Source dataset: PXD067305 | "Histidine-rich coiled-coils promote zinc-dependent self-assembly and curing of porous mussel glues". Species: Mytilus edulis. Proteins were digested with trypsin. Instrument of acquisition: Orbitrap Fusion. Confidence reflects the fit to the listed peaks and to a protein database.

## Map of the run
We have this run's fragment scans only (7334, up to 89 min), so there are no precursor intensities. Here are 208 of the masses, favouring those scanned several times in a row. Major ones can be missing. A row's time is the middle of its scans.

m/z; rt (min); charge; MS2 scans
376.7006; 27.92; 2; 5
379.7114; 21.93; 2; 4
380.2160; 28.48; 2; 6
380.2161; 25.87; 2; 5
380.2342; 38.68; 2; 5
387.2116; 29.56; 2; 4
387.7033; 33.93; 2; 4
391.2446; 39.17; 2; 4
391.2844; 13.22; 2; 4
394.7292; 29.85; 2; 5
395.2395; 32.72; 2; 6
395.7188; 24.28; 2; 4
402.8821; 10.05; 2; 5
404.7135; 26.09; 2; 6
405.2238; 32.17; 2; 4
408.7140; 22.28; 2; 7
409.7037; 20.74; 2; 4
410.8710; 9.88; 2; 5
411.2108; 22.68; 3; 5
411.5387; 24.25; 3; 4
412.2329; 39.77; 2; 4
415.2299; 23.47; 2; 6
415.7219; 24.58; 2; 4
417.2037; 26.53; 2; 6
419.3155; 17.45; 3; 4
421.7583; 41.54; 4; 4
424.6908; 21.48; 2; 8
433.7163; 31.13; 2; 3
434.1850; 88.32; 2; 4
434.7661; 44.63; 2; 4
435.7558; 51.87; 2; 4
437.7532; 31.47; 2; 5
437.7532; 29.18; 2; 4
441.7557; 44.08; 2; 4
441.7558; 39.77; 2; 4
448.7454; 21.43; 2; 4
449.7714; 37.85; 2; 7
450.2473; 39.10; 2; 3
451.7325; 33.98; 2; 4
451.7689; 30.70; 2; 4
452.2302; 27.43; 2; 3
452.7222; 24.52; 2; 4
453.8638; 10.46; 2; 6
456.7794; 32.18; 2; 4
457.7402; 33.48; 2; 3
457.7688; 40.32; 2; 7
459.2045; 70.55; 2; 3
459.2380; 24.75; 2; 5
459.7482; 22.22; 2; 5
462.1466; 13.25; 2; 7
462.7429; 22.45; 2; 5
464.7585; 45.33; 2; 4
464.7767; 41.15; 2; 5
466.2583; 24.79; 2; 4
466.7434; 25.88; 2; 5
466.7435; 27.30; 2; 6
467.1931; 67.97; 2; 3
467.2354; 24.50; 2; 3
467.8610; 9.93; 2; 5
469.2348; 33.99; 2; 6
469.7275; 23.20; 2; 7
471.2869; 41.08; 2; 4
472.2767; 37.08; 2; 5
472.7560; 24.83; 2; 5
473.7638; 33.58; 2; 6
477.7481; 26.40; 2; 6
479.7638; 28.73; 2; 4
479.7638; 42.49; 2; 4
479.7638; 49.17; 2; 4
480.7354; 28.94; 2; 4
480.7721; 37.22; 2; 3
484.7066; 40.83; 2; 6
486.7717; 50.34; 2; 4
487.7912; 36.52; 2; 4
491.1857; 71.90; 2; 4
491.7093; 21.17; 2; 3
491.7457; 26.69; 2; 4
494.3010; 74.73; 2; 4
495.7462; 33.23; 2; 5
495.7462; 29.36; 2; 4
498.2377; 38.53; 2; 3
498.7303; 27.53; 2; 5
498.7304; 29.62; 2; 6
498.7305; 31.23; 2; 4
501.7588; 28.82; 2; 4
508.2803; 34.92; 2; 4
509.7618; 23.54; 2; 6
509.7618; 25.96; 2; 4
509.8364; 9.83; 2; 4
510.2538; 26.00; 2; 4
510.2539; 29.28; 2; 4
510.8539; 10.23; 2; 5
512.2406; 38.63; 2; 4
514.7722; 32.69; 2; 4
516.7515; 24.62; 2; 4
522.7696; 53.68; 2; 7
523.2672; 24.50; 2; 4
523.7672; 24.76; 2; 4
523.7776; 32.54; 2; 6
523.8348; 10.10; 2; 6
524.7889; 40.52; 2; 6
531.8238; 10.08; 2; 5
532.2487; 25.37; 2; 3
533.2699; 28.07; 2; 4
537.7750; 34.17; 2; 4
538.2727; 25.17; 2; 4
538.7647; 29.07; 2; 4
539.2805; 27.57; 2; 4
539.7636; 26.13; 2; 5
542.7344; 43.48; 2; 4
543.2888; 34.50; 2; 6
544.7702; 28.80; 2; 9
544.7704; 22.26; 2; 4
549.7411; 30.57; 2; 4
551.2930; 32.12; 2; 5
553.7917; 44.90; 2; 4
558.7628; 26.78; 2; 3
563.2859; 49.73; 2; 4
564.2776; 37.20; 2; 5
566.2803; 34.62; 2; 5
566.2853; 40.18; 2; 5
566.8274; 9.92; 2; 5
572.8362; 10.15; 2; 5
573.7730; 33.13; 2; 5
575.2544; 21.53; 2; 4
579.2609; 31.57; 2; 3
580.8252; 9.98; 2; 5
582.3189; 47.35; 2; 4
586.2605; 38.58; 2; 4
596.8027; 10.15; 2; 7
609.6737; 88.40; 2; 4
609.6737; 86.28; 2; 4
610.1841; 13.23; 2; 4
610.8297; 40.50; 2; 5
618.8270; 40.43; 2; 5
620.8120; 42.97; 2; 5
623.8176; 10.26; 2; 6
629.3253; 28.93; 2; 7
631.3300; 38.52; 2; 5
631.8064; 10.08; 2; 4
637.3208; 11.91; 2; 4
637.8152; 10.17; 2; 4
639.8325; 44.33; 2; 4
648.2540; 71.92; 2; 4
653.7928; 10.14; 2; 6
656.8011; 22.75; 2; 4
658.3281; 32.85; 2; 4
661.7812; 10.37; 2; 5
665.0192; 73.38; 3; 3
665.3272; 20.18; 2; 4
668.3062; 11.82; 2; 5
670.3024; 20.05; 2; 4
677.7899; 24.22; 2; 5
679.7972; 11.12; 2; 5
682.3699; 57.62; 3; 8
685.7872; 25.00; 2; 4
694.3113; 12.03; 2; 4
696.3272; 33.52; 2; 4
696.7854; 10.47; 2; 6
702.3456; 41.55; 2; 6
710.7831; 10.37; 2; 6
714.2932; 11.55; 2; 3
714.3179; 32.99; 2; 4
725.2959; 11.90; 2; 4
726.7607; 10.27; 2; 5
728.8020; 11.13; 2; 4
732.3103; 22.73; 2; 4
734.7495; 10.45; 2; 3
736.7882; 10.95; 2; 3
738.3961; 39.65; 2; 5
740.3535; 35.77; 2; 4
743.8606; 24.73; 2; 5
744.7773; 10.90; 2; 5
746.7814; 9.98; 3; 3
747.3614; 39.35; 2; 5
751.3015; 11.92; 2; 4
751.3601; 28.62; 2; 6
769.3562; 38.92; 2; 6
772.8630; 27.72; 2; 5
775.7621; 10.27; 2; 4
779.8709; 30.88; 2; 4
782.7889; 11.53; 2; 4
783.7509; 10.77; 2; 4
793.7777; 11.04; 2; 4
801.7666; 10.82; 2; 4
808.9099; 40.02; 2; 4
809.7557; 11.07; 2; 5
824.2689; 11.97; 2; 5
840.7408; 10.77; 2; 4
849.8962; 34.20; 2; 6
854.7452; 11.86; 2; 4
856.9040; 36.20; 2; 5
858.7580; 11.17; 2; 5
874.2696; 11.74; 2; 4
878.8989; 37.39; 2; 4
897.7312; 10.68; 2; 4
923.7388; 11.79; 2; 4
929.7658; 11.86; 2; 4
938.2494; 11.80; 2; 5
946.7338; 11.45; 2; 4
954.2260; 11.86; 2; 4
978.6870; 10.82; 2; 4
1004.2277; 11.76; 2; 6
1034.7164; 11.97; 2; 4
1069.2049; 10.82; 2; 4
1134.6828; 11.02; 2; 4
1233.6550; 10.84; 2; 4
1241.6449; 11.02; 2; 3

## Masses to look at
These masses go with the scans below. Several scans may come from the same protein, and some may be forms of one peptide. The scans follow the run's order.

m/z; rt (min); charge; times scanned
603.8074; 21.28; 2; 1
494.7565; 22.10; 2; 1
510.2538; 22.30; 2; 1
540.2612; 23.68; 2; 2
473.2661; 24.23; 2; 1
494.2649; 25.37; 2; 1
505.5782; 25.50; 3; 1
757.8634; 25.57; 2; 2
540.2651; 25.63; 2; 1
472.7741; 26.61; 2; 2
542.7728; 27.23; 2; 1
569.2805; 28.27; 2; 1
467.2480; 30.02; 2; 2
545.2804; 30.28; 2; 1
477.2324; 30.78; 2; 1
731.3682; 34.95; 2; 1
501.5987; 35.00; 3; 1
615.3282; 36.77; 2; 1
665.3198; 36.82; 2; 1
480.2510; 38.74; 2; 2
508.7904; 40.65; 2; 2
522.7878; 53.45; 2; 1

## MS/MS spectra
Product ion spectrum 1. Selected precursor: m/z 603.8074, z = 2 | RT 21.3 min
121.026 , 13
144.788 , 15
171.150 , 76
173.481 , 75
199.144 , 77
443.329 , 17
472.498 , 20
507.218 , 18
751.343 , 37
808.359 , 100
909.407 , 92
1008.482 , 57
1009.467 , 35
What each peak is:
y9	751.343
y10	808.359
y11	909.407
y12	1008.482
b2	199.144
a2	171.150
Plausible peptides:
#1 VVVTGGGGGSSSSR (90%)
From: Uncharacterized protein (MEDL_8977, A0A8S3QEI4)

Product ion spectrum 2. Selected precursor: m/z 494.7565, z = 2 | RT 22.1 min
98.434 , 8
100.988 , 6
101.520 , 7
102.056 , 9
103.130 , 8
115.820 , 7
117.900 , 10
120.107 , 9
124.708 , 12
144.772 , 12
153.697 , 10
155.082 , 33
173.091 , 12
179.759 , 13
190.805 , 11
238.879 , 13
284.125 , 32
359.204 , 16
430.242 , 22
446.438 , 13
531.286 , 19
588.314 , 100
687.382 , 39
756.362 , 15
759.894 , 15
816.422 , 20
What each peak is:
y3	359.204
y4	430.242
y5	531.286
y6	588.314
y7	687.382
y8	816.422
b2	173.091
b2-18	155.082
b3-18	284.125
imm. E	102.056
Plausible peptides:
#1 ATEVGTASPR (99%)
From: Cadherin domain-containing protein (MEDL_54137, A0A8S3UHL4)

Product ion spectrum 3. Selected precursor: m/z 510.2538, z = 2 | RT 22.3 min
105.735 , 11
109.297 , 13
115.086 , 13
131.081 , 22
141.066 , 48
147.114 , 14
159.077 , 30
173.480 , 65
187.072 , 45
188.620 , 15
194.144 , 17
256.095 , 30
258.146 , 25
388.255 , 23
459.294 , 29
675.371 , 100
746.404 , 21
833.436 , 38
What each peak is:
y1	147.114
y3	388.255
y4	459.294
y6	675.371
y7	746.404
y8	833.436
b2	187.072
y2-17	258.146
b3-18	256.095
a2	159.077
Plausible peptides:
#1 ADSADTALQK (99%)
From: MYH6_7 (MEDL_36671, A0A8S3SYT5)

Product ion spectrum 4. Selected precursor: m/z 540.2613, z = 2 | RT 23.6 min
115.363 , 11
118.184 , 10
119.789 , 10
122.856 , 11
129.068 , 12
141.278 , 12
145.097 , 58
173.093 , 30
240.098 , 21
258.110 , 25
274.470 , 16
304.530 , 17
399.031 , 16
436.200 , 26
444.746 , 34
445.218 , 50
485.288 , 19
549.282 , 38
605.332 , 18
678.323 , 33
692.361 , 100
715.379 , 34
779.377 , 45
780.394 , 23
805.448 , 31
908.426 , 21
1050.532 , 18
What each peak is:
y3	436.200
y4	549.282
y5	678.323
y6	779.377
b2	173.093
y4-64	485.288
y6-64	715.379
y7-18^2	445.218
a2	145.097
Plausible peptides:
#1 TAQTELM[Oxidation]NR (99%)
From: Fructose-bisphosphate aldolase (MEDL_41564, A0A8S3T4S1)

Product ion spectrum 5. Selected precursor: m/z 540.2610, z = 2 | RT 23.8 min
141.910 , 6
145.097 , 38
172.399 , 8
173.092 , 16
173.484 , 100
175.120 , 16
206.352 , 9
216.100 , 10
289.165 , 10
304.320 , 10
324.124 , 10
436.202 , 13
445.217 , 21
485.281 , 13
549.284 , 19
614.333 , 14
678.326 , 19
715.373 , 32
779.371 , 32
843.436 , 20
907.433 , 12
The same precursor as scan 4 and at about the same time. Shared peaks include that scan's b2, y3, y4, y5 and y6.
What each peak is:
y1	175.120
y2	289.165
y3	436.202
y4	549.284
y5	678.326
y6	779.371
y7	907.433
b2	173.092
y4-64	485.281
y5-64	614.333
y6-64	715.373
y7-64	843.436
y7-18^2	445.217
a2	145.097
Plausible peptides:
#1 TAQTELM[Oxidation]NR (99%)
From: Fructose-bisphosphate aldolase (MEDL_41564, A0A8S3T4S1)

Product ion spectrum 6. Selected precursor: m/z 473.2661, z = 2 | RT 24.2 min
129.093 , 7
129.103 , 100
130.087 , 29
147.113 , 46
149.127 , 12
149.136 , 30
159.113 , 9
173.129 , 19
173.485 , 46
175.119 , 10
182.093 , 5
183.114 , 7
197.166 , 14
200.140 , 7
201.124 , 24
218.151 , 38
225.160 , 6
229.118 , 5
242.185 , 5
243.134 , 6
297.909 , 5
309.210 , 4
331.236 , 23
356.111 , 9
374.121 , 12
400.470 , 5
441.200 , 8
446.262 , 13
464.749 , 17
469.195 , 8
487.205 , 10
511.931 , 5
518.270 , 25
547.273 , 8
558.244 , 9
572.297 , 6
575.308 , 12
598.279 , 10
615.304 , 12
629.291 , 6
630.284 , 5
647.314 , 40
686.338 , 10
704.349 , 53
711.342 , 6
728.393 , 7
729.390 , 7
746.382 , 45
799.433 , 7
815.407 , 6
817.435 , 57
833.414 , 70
What each peak is:
y1	147.113
y2	218.151
y3	331.236
y4	446.262
y5	575.308
y6	704.349
y7	817.435
b2	242.185
b5	615.304
b6	728.393
b7	799.433
y1-18	129.103
y1-17	130.087
y2-18	200.140
y2-17	201.124
y6-18	686.338
b2-17	225.160
b5-17	598.279
parent-17^2	464.749
int EED-18	356.111
int EED	374.121
int LEED	487.205
Plausible peptides:
#1 KLEEDLAK (99%)
From: MYH6_7 (MEDL_36671, A0A8S3SYT5)

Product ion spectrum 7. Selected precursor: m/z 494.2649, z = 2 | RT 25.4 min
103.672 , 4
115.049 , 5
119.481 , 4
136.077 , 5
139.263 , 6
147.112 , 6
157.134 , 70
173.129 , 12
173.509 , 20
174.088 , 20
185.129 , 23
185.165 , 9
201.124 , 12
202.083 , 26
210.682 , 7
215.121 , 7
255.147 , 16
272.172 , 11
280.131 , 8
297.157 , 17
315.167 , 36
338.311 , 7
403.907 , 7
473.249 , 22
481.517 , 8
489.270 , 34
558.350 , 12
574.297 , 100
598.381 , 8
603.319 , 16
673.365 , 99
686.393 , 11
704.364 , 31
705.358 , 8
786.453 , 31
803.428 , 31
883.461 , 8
What each peak is:
y2	272.172
y4	473.249
y5	574.297
y6	673.365
y7	786.453
b2	202.083
b3	315.167
y2-17	255.147
b3-18	297.157
a2	174.088
int SL-28	173.129
int SL	201.124
Plausible peptides:
#1 NSLVTSNPR (99%)
From: Cadherin domain-containing protein (MEDL_54137, A0A8S3UHL4)

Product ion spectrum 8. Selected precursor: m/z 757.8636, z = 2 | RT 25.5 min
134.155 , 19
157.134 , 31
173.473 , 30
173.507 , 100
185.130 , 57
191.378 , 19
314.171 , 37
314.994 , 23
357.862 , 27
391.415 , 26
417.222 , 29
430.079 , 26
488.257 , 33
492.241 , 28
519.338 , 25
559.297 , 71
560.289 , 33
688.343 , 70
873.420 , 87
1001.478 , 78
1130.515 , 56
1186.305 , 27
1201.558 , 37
What each peak is:
y3	417.222
y4	488.257
y5	559.297
y6	688.343
y8	873.420
y9	1001.478
y10	1130.515
y11	1201.558
b2	185.130
b3	314.171
y9-18^2	492.241
a2	157.134
Plausible peptides:
#1 LAEAEQNAEAANQR (99%)
From: MYH6_7 (MEDL_36671, A0A8S3SYT5)

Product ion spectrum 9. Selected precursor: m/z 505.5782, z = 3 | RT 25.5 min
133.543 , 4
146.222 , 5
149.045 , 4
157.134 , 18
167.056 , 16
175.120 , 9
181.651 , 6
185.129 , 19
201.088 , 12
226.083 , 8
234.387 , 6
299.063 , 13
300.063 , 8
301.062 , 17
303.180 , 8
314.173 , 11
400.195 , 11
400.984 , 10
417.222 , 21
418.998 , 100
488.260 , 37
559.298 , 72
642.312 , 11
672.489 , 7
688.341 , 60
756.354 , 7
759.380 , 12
The same neutral mass as scan 8, in a different charge state and at about the same time. Shared peaks include scan 8's b2, b3, y3, y4, y5 and y6.
What each peak is:
y1	175.120
y2	303.180
y3	417.222
y4	488.260
y5	559.298
y6	688.341
y7	759.380
b2	185.129
b3	314.173
b6	642.312
b7	756.354
y3-17	400.195
a2	157.134
int AE	201.088
Plausible peptides:
#1 LAEAEQNAEAANQR (99%)
From: MYH6_7 (MEDL_36671, A0A8S3SYT5)

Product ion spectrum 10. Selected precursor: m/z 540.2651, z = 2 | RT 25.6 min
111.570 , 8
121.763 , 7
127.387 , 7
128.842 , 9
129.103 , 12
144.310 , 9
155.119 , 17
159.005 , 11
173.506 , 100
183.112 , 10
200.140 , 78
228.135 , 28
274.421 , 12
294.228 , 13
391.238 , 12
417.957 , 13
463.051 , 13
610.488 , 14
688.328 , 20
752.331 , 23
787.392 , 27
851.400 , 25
What each peak is:
y6	752.331
y7	851.400
b2	228.135
y1-18	129.103
y6-64	688.328
y7-64	787.392
a2	200.140
Plausible peptides:
#1 NLVDM[Oxidation]TNQK with an M+1 precursor (65%)
#2 none of these (35%)
From: MYH6_7 (MEDL_36671, A0A8S3SYT5), if the peptide is right

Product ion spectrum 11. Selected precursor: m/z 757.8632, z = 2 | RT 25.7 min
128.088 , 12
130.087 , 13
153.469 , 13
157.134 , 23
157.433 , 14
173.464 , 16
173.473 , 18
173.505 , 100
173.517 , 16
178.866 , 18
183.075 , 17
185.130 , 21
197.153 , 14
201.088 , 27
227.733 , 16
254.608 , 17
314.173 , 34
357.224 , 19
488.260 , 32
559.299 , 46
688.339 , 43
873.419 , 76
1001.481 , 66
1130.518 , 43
Same precursor as scan 8 and at about the same time. Recurring here: that scan's b2, b3, y4, y5, y6, y8, y9 and y10.
What each peak is:
y4	488.260
y5	559.299
y6	688.339
y8	873.419
y9	1001.481
y10	1130.518
b2	185.130
b3	314.173
a2	157.134
int AE-18	183.075
int AE	201.088
Plausible peptides:
#1 LAEAEQNAEAANQR (99%)
From: MYH6_7 (MEDL_36671, A0A8S3SYT5)

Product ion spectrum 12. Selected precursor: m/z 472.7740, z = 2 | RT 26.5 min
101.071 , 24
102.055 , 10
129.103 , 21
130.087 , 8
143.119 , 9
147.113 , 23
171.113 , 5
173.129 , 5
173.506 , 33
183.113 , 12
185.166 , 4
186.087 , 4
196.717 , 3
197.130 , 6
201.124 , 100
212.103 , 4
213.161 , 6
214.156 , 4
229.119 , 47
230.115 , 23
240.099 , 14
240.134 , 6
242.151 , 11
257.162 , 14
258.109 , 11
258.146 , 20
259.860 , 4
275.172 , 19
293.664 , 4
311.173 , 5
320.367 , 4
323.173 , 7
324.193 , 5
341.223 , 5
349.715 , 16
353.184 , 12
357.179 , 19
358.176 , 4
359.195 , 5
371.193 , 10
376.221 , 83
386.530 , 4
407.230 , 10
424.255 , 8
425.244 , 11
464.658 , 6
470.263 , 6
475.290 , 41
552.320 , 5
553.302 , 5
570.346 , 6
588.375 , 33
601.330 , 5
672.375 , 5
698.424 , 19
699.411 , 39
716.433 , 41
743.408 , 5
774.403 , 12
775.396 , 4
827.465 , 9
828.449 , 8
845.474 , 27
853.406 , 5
What each peak is:
y1	147.113
y2	275.172
y3	376.221
y4	475.290
y5	588.375
y6	716.433
y7	845.474
b2	229.119
b3	357.179
b4	470.263
y1-18	129.103
y1-17	130.087
y2-18	257.162
y2-17	258.146
y3-17	359.195
y6-18	698.424
y6-17	699.411
y6-18^2	349.715
y7-18	827.465
y7-17	828.449
a2	201.124
int LV-28	185.166
int TQ-18	212.103
int LV	213.161
int QL-28	214.156
int TQ	230.115
int EQ-18	240.099
int QL	242.151
int EQ	258.109
int QLV	341.223
int EQL-18	353.184
int EQL	371.193
imm. Q	101.071
imm. E	102.055
Plausible peptides:
#1 VEQLVTQK (99%)
From: MYH6_7 (MEDL_36671, A0A8S3SYT5)

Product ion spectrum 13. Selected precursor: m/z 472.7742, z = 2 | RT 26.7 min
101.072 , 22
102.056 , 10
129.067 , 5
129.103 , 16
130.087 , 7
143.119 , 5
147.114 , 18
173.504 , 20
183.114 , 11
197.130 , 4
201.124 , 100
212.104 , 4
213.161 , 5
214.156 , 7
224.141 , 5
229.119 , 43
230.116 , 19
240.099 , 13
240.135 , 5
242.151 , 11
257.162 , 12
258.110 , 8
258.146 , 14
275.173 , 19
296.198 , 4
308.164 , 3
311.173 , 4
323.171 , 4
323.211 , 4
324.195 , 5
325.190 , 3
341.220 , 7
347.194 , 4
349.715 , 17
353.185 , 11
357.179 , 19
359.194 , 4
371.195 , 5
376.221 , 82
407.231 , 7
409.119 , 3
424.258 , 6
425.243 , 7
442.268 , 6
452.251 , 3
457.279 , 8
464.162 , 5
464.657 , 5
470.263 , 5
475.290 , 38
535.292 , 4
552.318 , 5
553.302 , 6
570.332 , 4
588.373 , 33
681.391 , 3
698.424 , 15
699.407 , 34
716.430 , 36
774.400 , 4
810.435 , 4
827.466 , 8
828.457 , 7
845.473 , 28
The same precursor as scan 12 and at about the same time. The peaks in common include that scan's b4, y1, y2, y3, y4, y5, y6 and y7.
What each peak is:
y1	147.114
y2	275.173
y3	376.221
y4	475.290
y5	588.373
y6	716.430
y7	845.473
b2	229.119
b3	357.179
b4	470.263
y1-18	129.103
y1-17	130.087
y2-18	257.162
y2-17	258.146
y3-17	359.194
y4-18	457.279
y6-18	698.424
y6-17	699.407
y6-18^2	349.715
y7-18	827.466
y7-17	828.457
b4-18	452.251
a2	201.124
a4	442.268
int TQ-18	212.104
int LV	213.161
int QL-28	214.156
int TQ	230.116
int EQ-18	240.099
int QL	242.151
int EQ	258.110
int QLV	341.220
int EQL-18	353.185
int EQL	371.195
imm. Q	101.072
imm. E	102.056
Plausible peptides:
#1 VEQLVTQK (99%)
From: MYH6_7 (MEDL_36671, A0A8S3SYT5)

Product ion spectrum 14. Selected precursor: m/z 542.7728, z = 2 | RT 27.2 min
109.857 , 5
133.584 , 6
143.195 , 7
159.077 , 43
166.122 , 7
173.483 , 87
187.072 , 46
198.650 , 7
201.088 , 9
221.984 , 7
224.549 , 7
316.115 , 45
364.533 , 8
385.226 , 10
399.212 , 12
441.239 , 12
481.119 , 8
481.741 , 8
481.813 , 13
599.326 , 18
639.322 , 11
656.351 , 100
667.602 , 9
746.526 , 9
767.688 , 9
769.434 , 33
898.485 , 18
What each peak is:
y3	399.212
y5	599.326
y6	656.351
y7	769.434
y7^2	385.226
y8	898.485
b2	187.072
b3	316.115
y6-17	639.322
a2	159.077
int AE	201.088
Plausible peptides:
#1 DAEIGSLHSR (99%)
From: MYH6_7 (MEDL_36671, A0A8S3SYT5)

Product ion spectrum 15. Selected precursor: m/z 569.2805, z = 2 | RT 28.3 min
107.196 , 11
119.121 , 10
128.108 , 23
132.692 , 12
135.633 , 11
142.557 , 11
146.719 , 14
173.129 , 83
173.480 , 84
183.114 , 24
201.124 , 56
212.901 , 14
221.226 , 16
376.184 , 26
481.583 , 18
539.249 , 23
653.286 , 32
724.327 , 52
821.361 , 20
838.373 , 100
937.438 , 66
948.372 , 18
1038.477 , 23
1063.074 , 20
What each peak is:
y4	376.184
y5	539.249
y6	653.286
y7	724.327
y8	838.373
y9	937.438
y10	1038.477
b2	201.124
b2-18	183.114
a2	173.129
Plausible peptides:
#1 VTVNANYGGDK (99%)
From: KY-like immunoglobulin-like domain-containing protein (MEDL_2362, A0A8S3PSQ7)

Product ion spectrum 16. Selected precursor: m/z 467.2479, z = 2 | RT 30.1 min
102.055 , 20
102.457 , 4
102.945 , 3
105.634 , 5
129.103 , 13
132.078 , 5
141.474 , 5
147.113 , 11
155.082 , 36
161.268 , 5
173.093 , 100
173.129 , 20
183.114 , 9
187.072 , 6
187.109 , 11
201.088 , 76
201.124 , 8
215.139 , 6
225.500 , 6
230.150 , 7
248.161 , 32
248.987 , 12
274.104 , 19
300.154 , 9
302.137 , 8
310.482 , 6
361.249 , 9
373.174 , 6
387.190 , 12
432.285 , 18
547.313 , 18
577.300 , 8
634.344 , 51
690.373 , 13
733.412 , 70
What each peak is:
y1	147.113
y2	248.161
y3	361.249
y4	432.285
y5	547.313
y6	634.344
y7	733.412
b2	201.088
b3	300.154
b4	387.190
y1-18	129.103
y2-18	230.150
a2	173.093
int DA	187.072
int VS	187.109
int LT	215.139
int SDA	274.104
int VSD	302.137
int VSDA	373.174
imm. E	102.055
Plausible peptides:
#1 AEVSDALTK (99%)
From: CROCC (MEDL_61860, A0A8S3V647)

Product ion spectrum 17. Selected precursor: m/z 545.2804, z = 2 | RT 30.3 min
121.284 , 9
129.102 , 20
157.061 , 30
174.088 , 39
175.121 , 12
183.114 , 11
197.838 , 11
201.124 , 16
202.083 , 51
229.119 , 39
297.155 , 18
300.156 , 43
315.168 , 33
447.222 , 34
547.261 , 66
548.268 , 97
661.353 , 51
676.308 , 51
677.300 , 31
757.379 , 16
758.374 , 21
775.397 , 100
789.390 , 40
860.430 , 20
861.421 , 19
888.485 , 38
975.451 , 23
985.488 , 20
What each peak is:
y4	447.222
y5	548.268
y6	661.353
y7	775.397
y8	888.485
b2	202.083
b3	315.168
y1-18	129.102
y7-18	757.379
y7-17	758.374
b3-18	297.155
a2	174.088
int SL-18	183.114
int SL	201.124
Plausible peptides:
#1 NSLNLTGNEK (95%)
From: CROCC (MEDL_61860, A0A8S3V647)

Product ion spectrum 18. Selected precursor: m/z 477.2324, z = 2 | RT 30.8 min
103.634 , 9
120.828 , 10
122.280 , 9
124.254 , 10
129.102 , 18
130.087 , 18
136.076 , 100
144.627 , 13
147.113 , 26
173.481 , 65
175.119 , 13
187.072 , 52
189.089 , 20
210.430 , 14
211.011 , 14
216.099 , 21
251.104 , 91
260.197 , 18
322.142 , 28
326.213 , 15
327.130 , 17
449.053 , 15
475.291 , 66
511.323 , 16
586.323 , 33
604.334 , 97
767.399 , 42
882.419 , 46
What each peak is:
y1	147.113
y2	260.197
y4	475.291
y5	604.334
y6	767.399
y7	882.419
b2	187.072
y1-18	129.102
y1-17	130.087
y5-18	586.323
a3	322.142
int SQ	216.099
imm. Y	136.076
Plausible peptides:
#1 ADYESQIK (99%)
From: MYH6_7 (MEDL_36671, A0A8S3SYT5)

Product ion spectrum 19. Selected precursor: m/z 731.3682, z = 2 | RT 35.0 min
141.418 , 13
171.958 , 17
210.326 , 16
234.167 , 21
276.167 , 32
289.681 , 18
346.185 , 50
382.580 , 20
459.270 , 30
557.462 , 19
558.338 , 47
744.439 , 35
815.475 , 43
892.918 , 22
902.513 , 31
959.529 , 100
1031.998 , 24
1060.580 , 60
What each peak is:
y4	346.185
y5	459.270
y6	558.338
y8	744.439
y9	815.475
y10	902.513
y11	959.529
y12	1060.580
Plausible peptides:
#1 ESGQTGSASVVLGGGR (99%)
From: Uncharacterized protein (MEDL_8977, A0A8S3QEI4)

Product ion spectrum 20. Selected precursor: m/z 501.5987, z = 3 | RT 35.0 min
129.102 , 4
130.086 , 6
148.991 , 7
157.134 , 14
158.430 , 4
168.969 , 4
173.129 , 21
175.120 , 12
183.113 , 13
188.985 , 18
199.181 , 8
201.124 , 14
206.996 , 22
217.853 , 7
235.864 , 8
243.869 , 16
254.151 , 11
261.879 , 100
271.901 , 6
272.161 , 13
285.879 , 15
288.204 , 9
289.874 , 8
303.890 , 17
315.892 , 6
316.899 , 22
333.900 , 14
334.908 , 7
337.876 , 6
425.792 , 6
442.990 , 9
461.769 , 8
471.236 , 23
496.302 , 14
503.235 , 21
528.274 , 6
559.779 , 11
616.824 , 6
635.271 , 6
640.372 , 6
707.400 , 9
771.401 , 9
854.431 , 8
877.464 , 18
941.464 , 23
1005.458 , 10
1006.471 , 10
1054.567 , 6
What each peak is:
y1	175.120
y2	288.204
y4	496.302
y6	771.401
y8	1005.458
y8^2	503.235
y9^2	559.779
b2	201.124
b3	272.161
y6-64	707.400
y7-64	854.431
y8-64	941.464
y8-64^2	471.236
b2-18	183.113
b3-18	254.151
a2	173.129
y8 13C	1006.471
Plausible peptides:
#1 LSAIISM[Oxidation]M[Oxidation]QAHIR (98%)
From: MYH6_7 (MEDL_36671, A0A8S3SYT5)

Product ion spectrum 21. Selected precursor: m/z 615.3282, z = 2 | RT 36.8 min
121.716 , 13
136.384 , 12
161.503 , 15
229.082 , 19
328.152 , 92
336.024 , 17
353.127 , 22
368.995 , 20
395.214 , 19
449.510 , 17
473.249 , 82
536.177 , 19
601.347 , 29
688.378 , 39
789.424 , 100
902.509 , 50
What each peak is:
y5	473.249
y6	601.347
y7	688.378
y8	789.424
y8^2	395.214
y9	902.509
b2	229.082
b3	328.152
Plausible peptides:
#1 [Acetyl]-ADVLTSKPGSGR (99%)
From: EF-hand domain-containing protein (MEDL_69125, A0A8S3VKR8)

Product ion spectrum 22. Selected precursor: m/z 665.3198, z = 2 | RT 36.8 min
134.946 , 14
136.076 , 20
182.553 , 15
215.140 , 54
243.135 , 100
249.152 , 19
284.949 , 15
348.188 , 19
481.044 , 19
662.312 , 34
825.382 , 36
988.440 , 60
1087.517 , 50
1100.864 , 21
What each peak is:
y4	348.188
y7	662.312
y8	825.382
y9	988.440
y10	1087.517
b2	243.135
a2	215.140
imm. Y	136.076
Plausible peptides:
#1 IEVYYNEASGGK (90%)
From: Tubulin beta chain (MEDL_7407, A0A8S3QAI2)

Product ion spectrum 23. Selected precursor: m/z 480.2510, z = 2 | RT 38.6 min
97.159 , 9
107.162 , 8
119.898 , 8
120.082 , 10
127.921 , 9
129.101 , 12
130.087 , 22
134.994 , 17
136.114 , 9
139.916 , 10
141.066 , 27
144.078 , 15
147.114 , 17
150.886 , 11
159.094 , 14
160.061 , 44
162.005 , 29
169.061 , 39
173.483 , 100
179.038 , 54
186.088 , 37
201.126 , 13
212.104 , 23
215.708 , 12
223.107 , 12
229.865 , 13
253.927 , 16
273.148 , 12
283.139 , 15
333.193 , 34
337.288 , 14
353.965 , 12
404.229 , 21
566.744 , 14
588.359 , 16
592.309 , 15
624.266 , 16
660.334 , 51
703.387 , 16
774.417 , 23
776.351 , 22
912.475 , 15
What each peak is:
y1	147.114
y2	333.193
y3	404.229
y5	588.359
y6	703.387
y7	774.417
b2	186.088
y1-18	129.101
y1-17	130.087
b2-17	169.061
imm. W	159.094
Plausible peptides:
#1 ANADALAWK (99%)
From: MYH6_7 (MEDL_36671, A0A8S3SYT5)

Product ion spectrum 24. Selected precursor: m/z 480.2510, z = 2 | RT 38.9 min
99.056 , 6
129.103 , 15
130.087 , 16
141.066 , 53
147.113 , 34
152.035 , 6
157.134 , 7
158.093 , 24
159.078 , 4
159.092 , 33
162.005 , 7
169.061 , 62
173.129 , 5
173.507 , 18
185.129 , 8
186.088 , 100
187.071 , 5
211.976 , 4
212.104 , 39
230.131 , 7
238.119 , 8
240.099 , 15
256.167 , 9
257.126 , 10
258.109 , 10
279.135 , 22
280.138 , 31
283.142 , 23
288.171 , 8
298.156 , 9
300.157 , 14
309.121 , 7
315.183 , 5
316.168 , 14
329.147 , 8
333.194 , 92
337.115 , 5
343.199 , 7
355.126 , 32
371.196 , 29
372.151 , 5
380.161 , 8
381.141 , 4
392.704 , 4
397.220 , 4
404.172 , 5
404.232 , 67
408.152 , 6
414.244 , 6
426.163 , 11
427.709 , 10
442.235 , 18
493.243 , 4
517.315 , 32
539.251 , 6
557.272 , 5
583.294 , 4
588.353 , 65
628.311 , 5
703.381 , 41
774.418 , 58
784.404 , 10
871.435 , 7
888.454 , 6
The same precursor as scan 23 and at about the same time. Shared peaks include scan 23's b2, y1, y2, y3, y5, y6 and y7.
What each peak is:
y1	147.113
y2	333.194
y3	404.232
y4	517.315
y5	588.353
y6	703.381
y7	774.418
y8	888.454
b2	186.088
b3	257.126
b4	372.151
y1-18	129.103
y1-17	130.087
y2-18	315.183
y2-17	316.168
y8-17	871.435
b2-17	169.061
b3-17	240.099
b4-17	355.126
b5-17	426.163
b6-17	539.251
a2	158.093
int AL-28	157.134
int AD-28	159.078
int AL	185.129
int AD	187.071
int ALA	256.167
int ADA	258.109
int DAL	300.157
int ADAL	371.196
imm. W	159.092
Plausible peptides:
#1 ANADALAWK (99%)
From: MYH6_7 (MEDL_36671, A0A8S3SYT5)

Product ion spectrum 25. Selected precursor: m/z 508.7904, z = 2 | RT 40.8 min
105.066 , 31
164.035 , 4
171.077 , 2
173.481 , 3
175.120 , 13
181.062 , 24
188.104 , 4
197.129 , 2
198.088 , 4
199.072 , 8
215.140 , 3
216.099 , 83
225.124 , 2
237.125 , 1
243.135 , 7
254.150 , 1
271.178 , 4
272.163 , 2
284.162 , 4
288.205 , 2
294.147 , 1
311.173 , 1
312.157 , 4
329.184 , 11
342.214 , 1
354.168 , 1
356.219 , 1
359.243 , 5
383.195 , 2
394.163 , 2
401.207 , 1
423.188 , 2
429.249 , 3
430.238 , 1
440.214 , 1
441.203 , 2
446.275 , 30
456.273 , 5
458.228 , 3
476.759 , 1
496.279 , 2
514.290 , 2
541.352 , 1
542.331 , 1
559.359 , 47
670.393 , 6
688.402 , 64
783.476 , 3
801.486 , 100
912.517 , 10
What each peak is:
y1	175.120
y2	288.205
y3	359.243
y4	446.275
y5	559.359
y6	688.402
y7	801.486
b2	216.099
b3	329.184
b4	458.228
y2-17	271.178
y3-17	342.214
y4-17	429.249
y5-18	541.352
y5-17	542.331
y6-18	670.393
y7-18	783.476
y8-17	912.517
y8-18^2	456.273
b2-18	198.088
b2-17	199.072
b3-18	311.173
b3-17	312.157
b4-18	440.214
b4-17	441.203
a2	188.104
int LE-28	215.140
int LE-18	225.124
int LE	243.135
int ISA-18	254.150
int ISA	272.163
int LEI	356.219
int EISA	401.207
Plausible peptides:
#1 SQLEISAIR (99%)
From: MYH6_7 (MEDL_36671, A0A8S3SYT5)

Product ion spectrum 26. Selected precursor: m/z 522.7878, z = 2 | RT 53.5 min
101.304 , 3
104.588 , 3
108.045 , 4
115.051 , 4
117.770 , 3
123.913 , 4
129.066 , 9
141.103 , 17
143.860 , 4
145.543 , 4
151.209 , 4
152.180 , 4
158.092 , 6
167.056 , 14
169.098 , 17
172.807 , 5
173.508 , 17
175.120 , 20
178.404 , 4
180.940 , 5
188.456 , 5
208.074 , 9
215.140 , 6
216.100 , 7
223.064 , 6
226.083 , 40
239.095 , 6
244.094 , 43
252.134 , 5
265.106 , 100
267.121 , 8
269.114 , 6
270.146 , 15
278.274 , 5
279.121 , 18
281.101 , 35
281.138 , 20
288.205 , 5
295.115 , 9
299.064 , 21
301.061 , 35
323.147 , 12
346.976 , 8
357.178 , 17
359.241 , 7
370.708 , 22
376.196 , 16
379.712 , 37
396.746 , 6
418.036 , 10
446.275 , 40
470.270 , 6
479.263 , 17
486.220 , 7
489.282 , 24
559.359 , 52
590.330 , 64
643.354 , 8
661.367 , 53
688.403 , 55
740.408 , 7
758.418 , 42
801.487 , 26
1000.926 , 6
Against scan 25, the neutral mass is about 27.99 Da heavier. Recurring here: scan 25's y1, y2, y3, y4, y5, y6 and y7. Shifted by that mass: that scan's b2 to 244.094, b3 to 357.178, b4 to 486.220.
What each peak is:
y1	175.120
y2	288.205
y3	359.241
y4	446.275
y5	559.359
y6	688.403
y7	801.487
b2	244.094
b3	357.178
b4	486.220
y1-17	158.092
b2-18	226.083
a2	216.100
Plausible peptides:
#1 [Formyl]-SQLEISAIR (80%)
#2 S[Formyl]QLEISAIR (10%)
Same sequence; the site is what is uncertain.
From: MYH6_7 (MEDL_36671, A0A8S3SYT5)

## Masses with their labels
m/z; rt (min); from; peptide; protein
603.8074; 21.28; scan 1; VVVTGGGGGSSSSR; Uncharacterized protein (A0A8S3QEI4)
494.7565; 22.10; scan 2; ATEVGTASPR; Cadherin domain-containing protein (A0A8S3UHL4)
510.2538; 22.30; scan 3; ADSADTALQK; MYH6_7 (A0A8S3SYT5)
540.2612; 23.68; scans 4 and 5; TAQTELM[Oxidation]NR; Fructose-bisphosphate aldolase (A0A8S3T4S1)
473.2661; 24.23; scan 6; KLEEDLAK; MYH6_7 (A0A8S3SYT5)
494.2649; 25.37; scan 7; NSLVTSNPR; Cadherin domain-containing protein (A0A8S3UHL4)
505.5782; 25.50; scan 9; LAEAEQNAEAANQR; MYH6_7 (A0A8S3SYT5)
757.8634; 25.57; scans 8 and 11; LAEAEQNAEAANQR; MYH6_7 (A0A8S3SYT5)
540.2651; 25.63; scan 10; NLVDM[Oxidation]TNQK with an M+1 precursor (uncertain); MYH6_7 (A0A8S3SYT5), if the peptide is right
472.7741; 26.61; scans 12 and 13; VEQLVTQK; MYH6_7 (A0A8S3SYT5)
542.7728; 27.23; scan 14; DAEIGSLHSR; MYH6_7 (A0A8S3SYT5)
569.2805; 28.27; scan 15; VTVNANYGGDK; KY-like immunoglobulin-like domain-containing protein (A0A8S3PSQ7)
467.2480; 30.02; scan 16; AEVSDALTK; CROCC (A0A8S3V647)
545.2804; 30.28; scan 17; NSLNLTGNEK; CROCC (A0A8S3V647)
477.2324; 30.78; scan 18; ADYESQIK; MYH6_7 (A0A8S3SYT5)
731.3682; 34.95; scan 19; ESGQTGSASVVLGGGR; Uncharacterized protein (A0A8S3QEI4)
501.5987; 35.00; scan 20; LSAIISM[Oxidation]M[Oxidation]QAHIR; MYH6_7 (A0A8S3SYT5)
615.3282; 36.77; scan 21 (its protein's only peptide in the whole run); [Acetyl]-ADVLTSKPGSGR; EF-hand domain-containing protein (A0A8S3VKR8) (rests on one peptide)
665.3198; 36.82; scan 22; IEVYYNEASGGK; Tubulin beta chain (A0A8S3QAI2)
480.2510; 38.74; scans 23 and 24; ANADALAWK; MYH6_7 (A0A8S3SYT5)
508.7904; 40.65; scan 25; SQLEISAIR; MYH6_7 (A0A8S3SYT5)
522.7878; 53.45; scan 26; [Formyl]-SQLEISAIR (site uncertain); MYH6_7 (A0A8S3SYT5)

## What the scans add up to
- Scans 1 and 19: 2 peptides of Uncharacterized protein (MEDL_8977, A0A8S3QEI4). These scans cover residues 727-742 and 794-807 of its 2284 residues.
- Scans 2 and 7: 2 peptides of Cadherin domain-containing protein (MEDL_54137, A0A8S3UHL4). These scans cover residues 505-514 and 1399-1407 of its 1478 residues.
- Scans 3, 6, 8, 9, 11, 12, 13, 14, 18, 20, 23, 24, 25 and 26: 9 peptides of MYH6_7 (MEDL_36671, A0A8S3SYT5). These scans cover residues 758-770, 835-842, 882-897, 1061-1070, 1341-1349, 1374-1387, 1538-1546 and 1887-1896 of its 1920 residues. Scan 10 may belong here too.
- Scans 16 and 17: 2 peptides of CROCC (MEDL_61860, A0A8S3V647). These scans cover residues 45-54 and 153-161 of its 349 residues.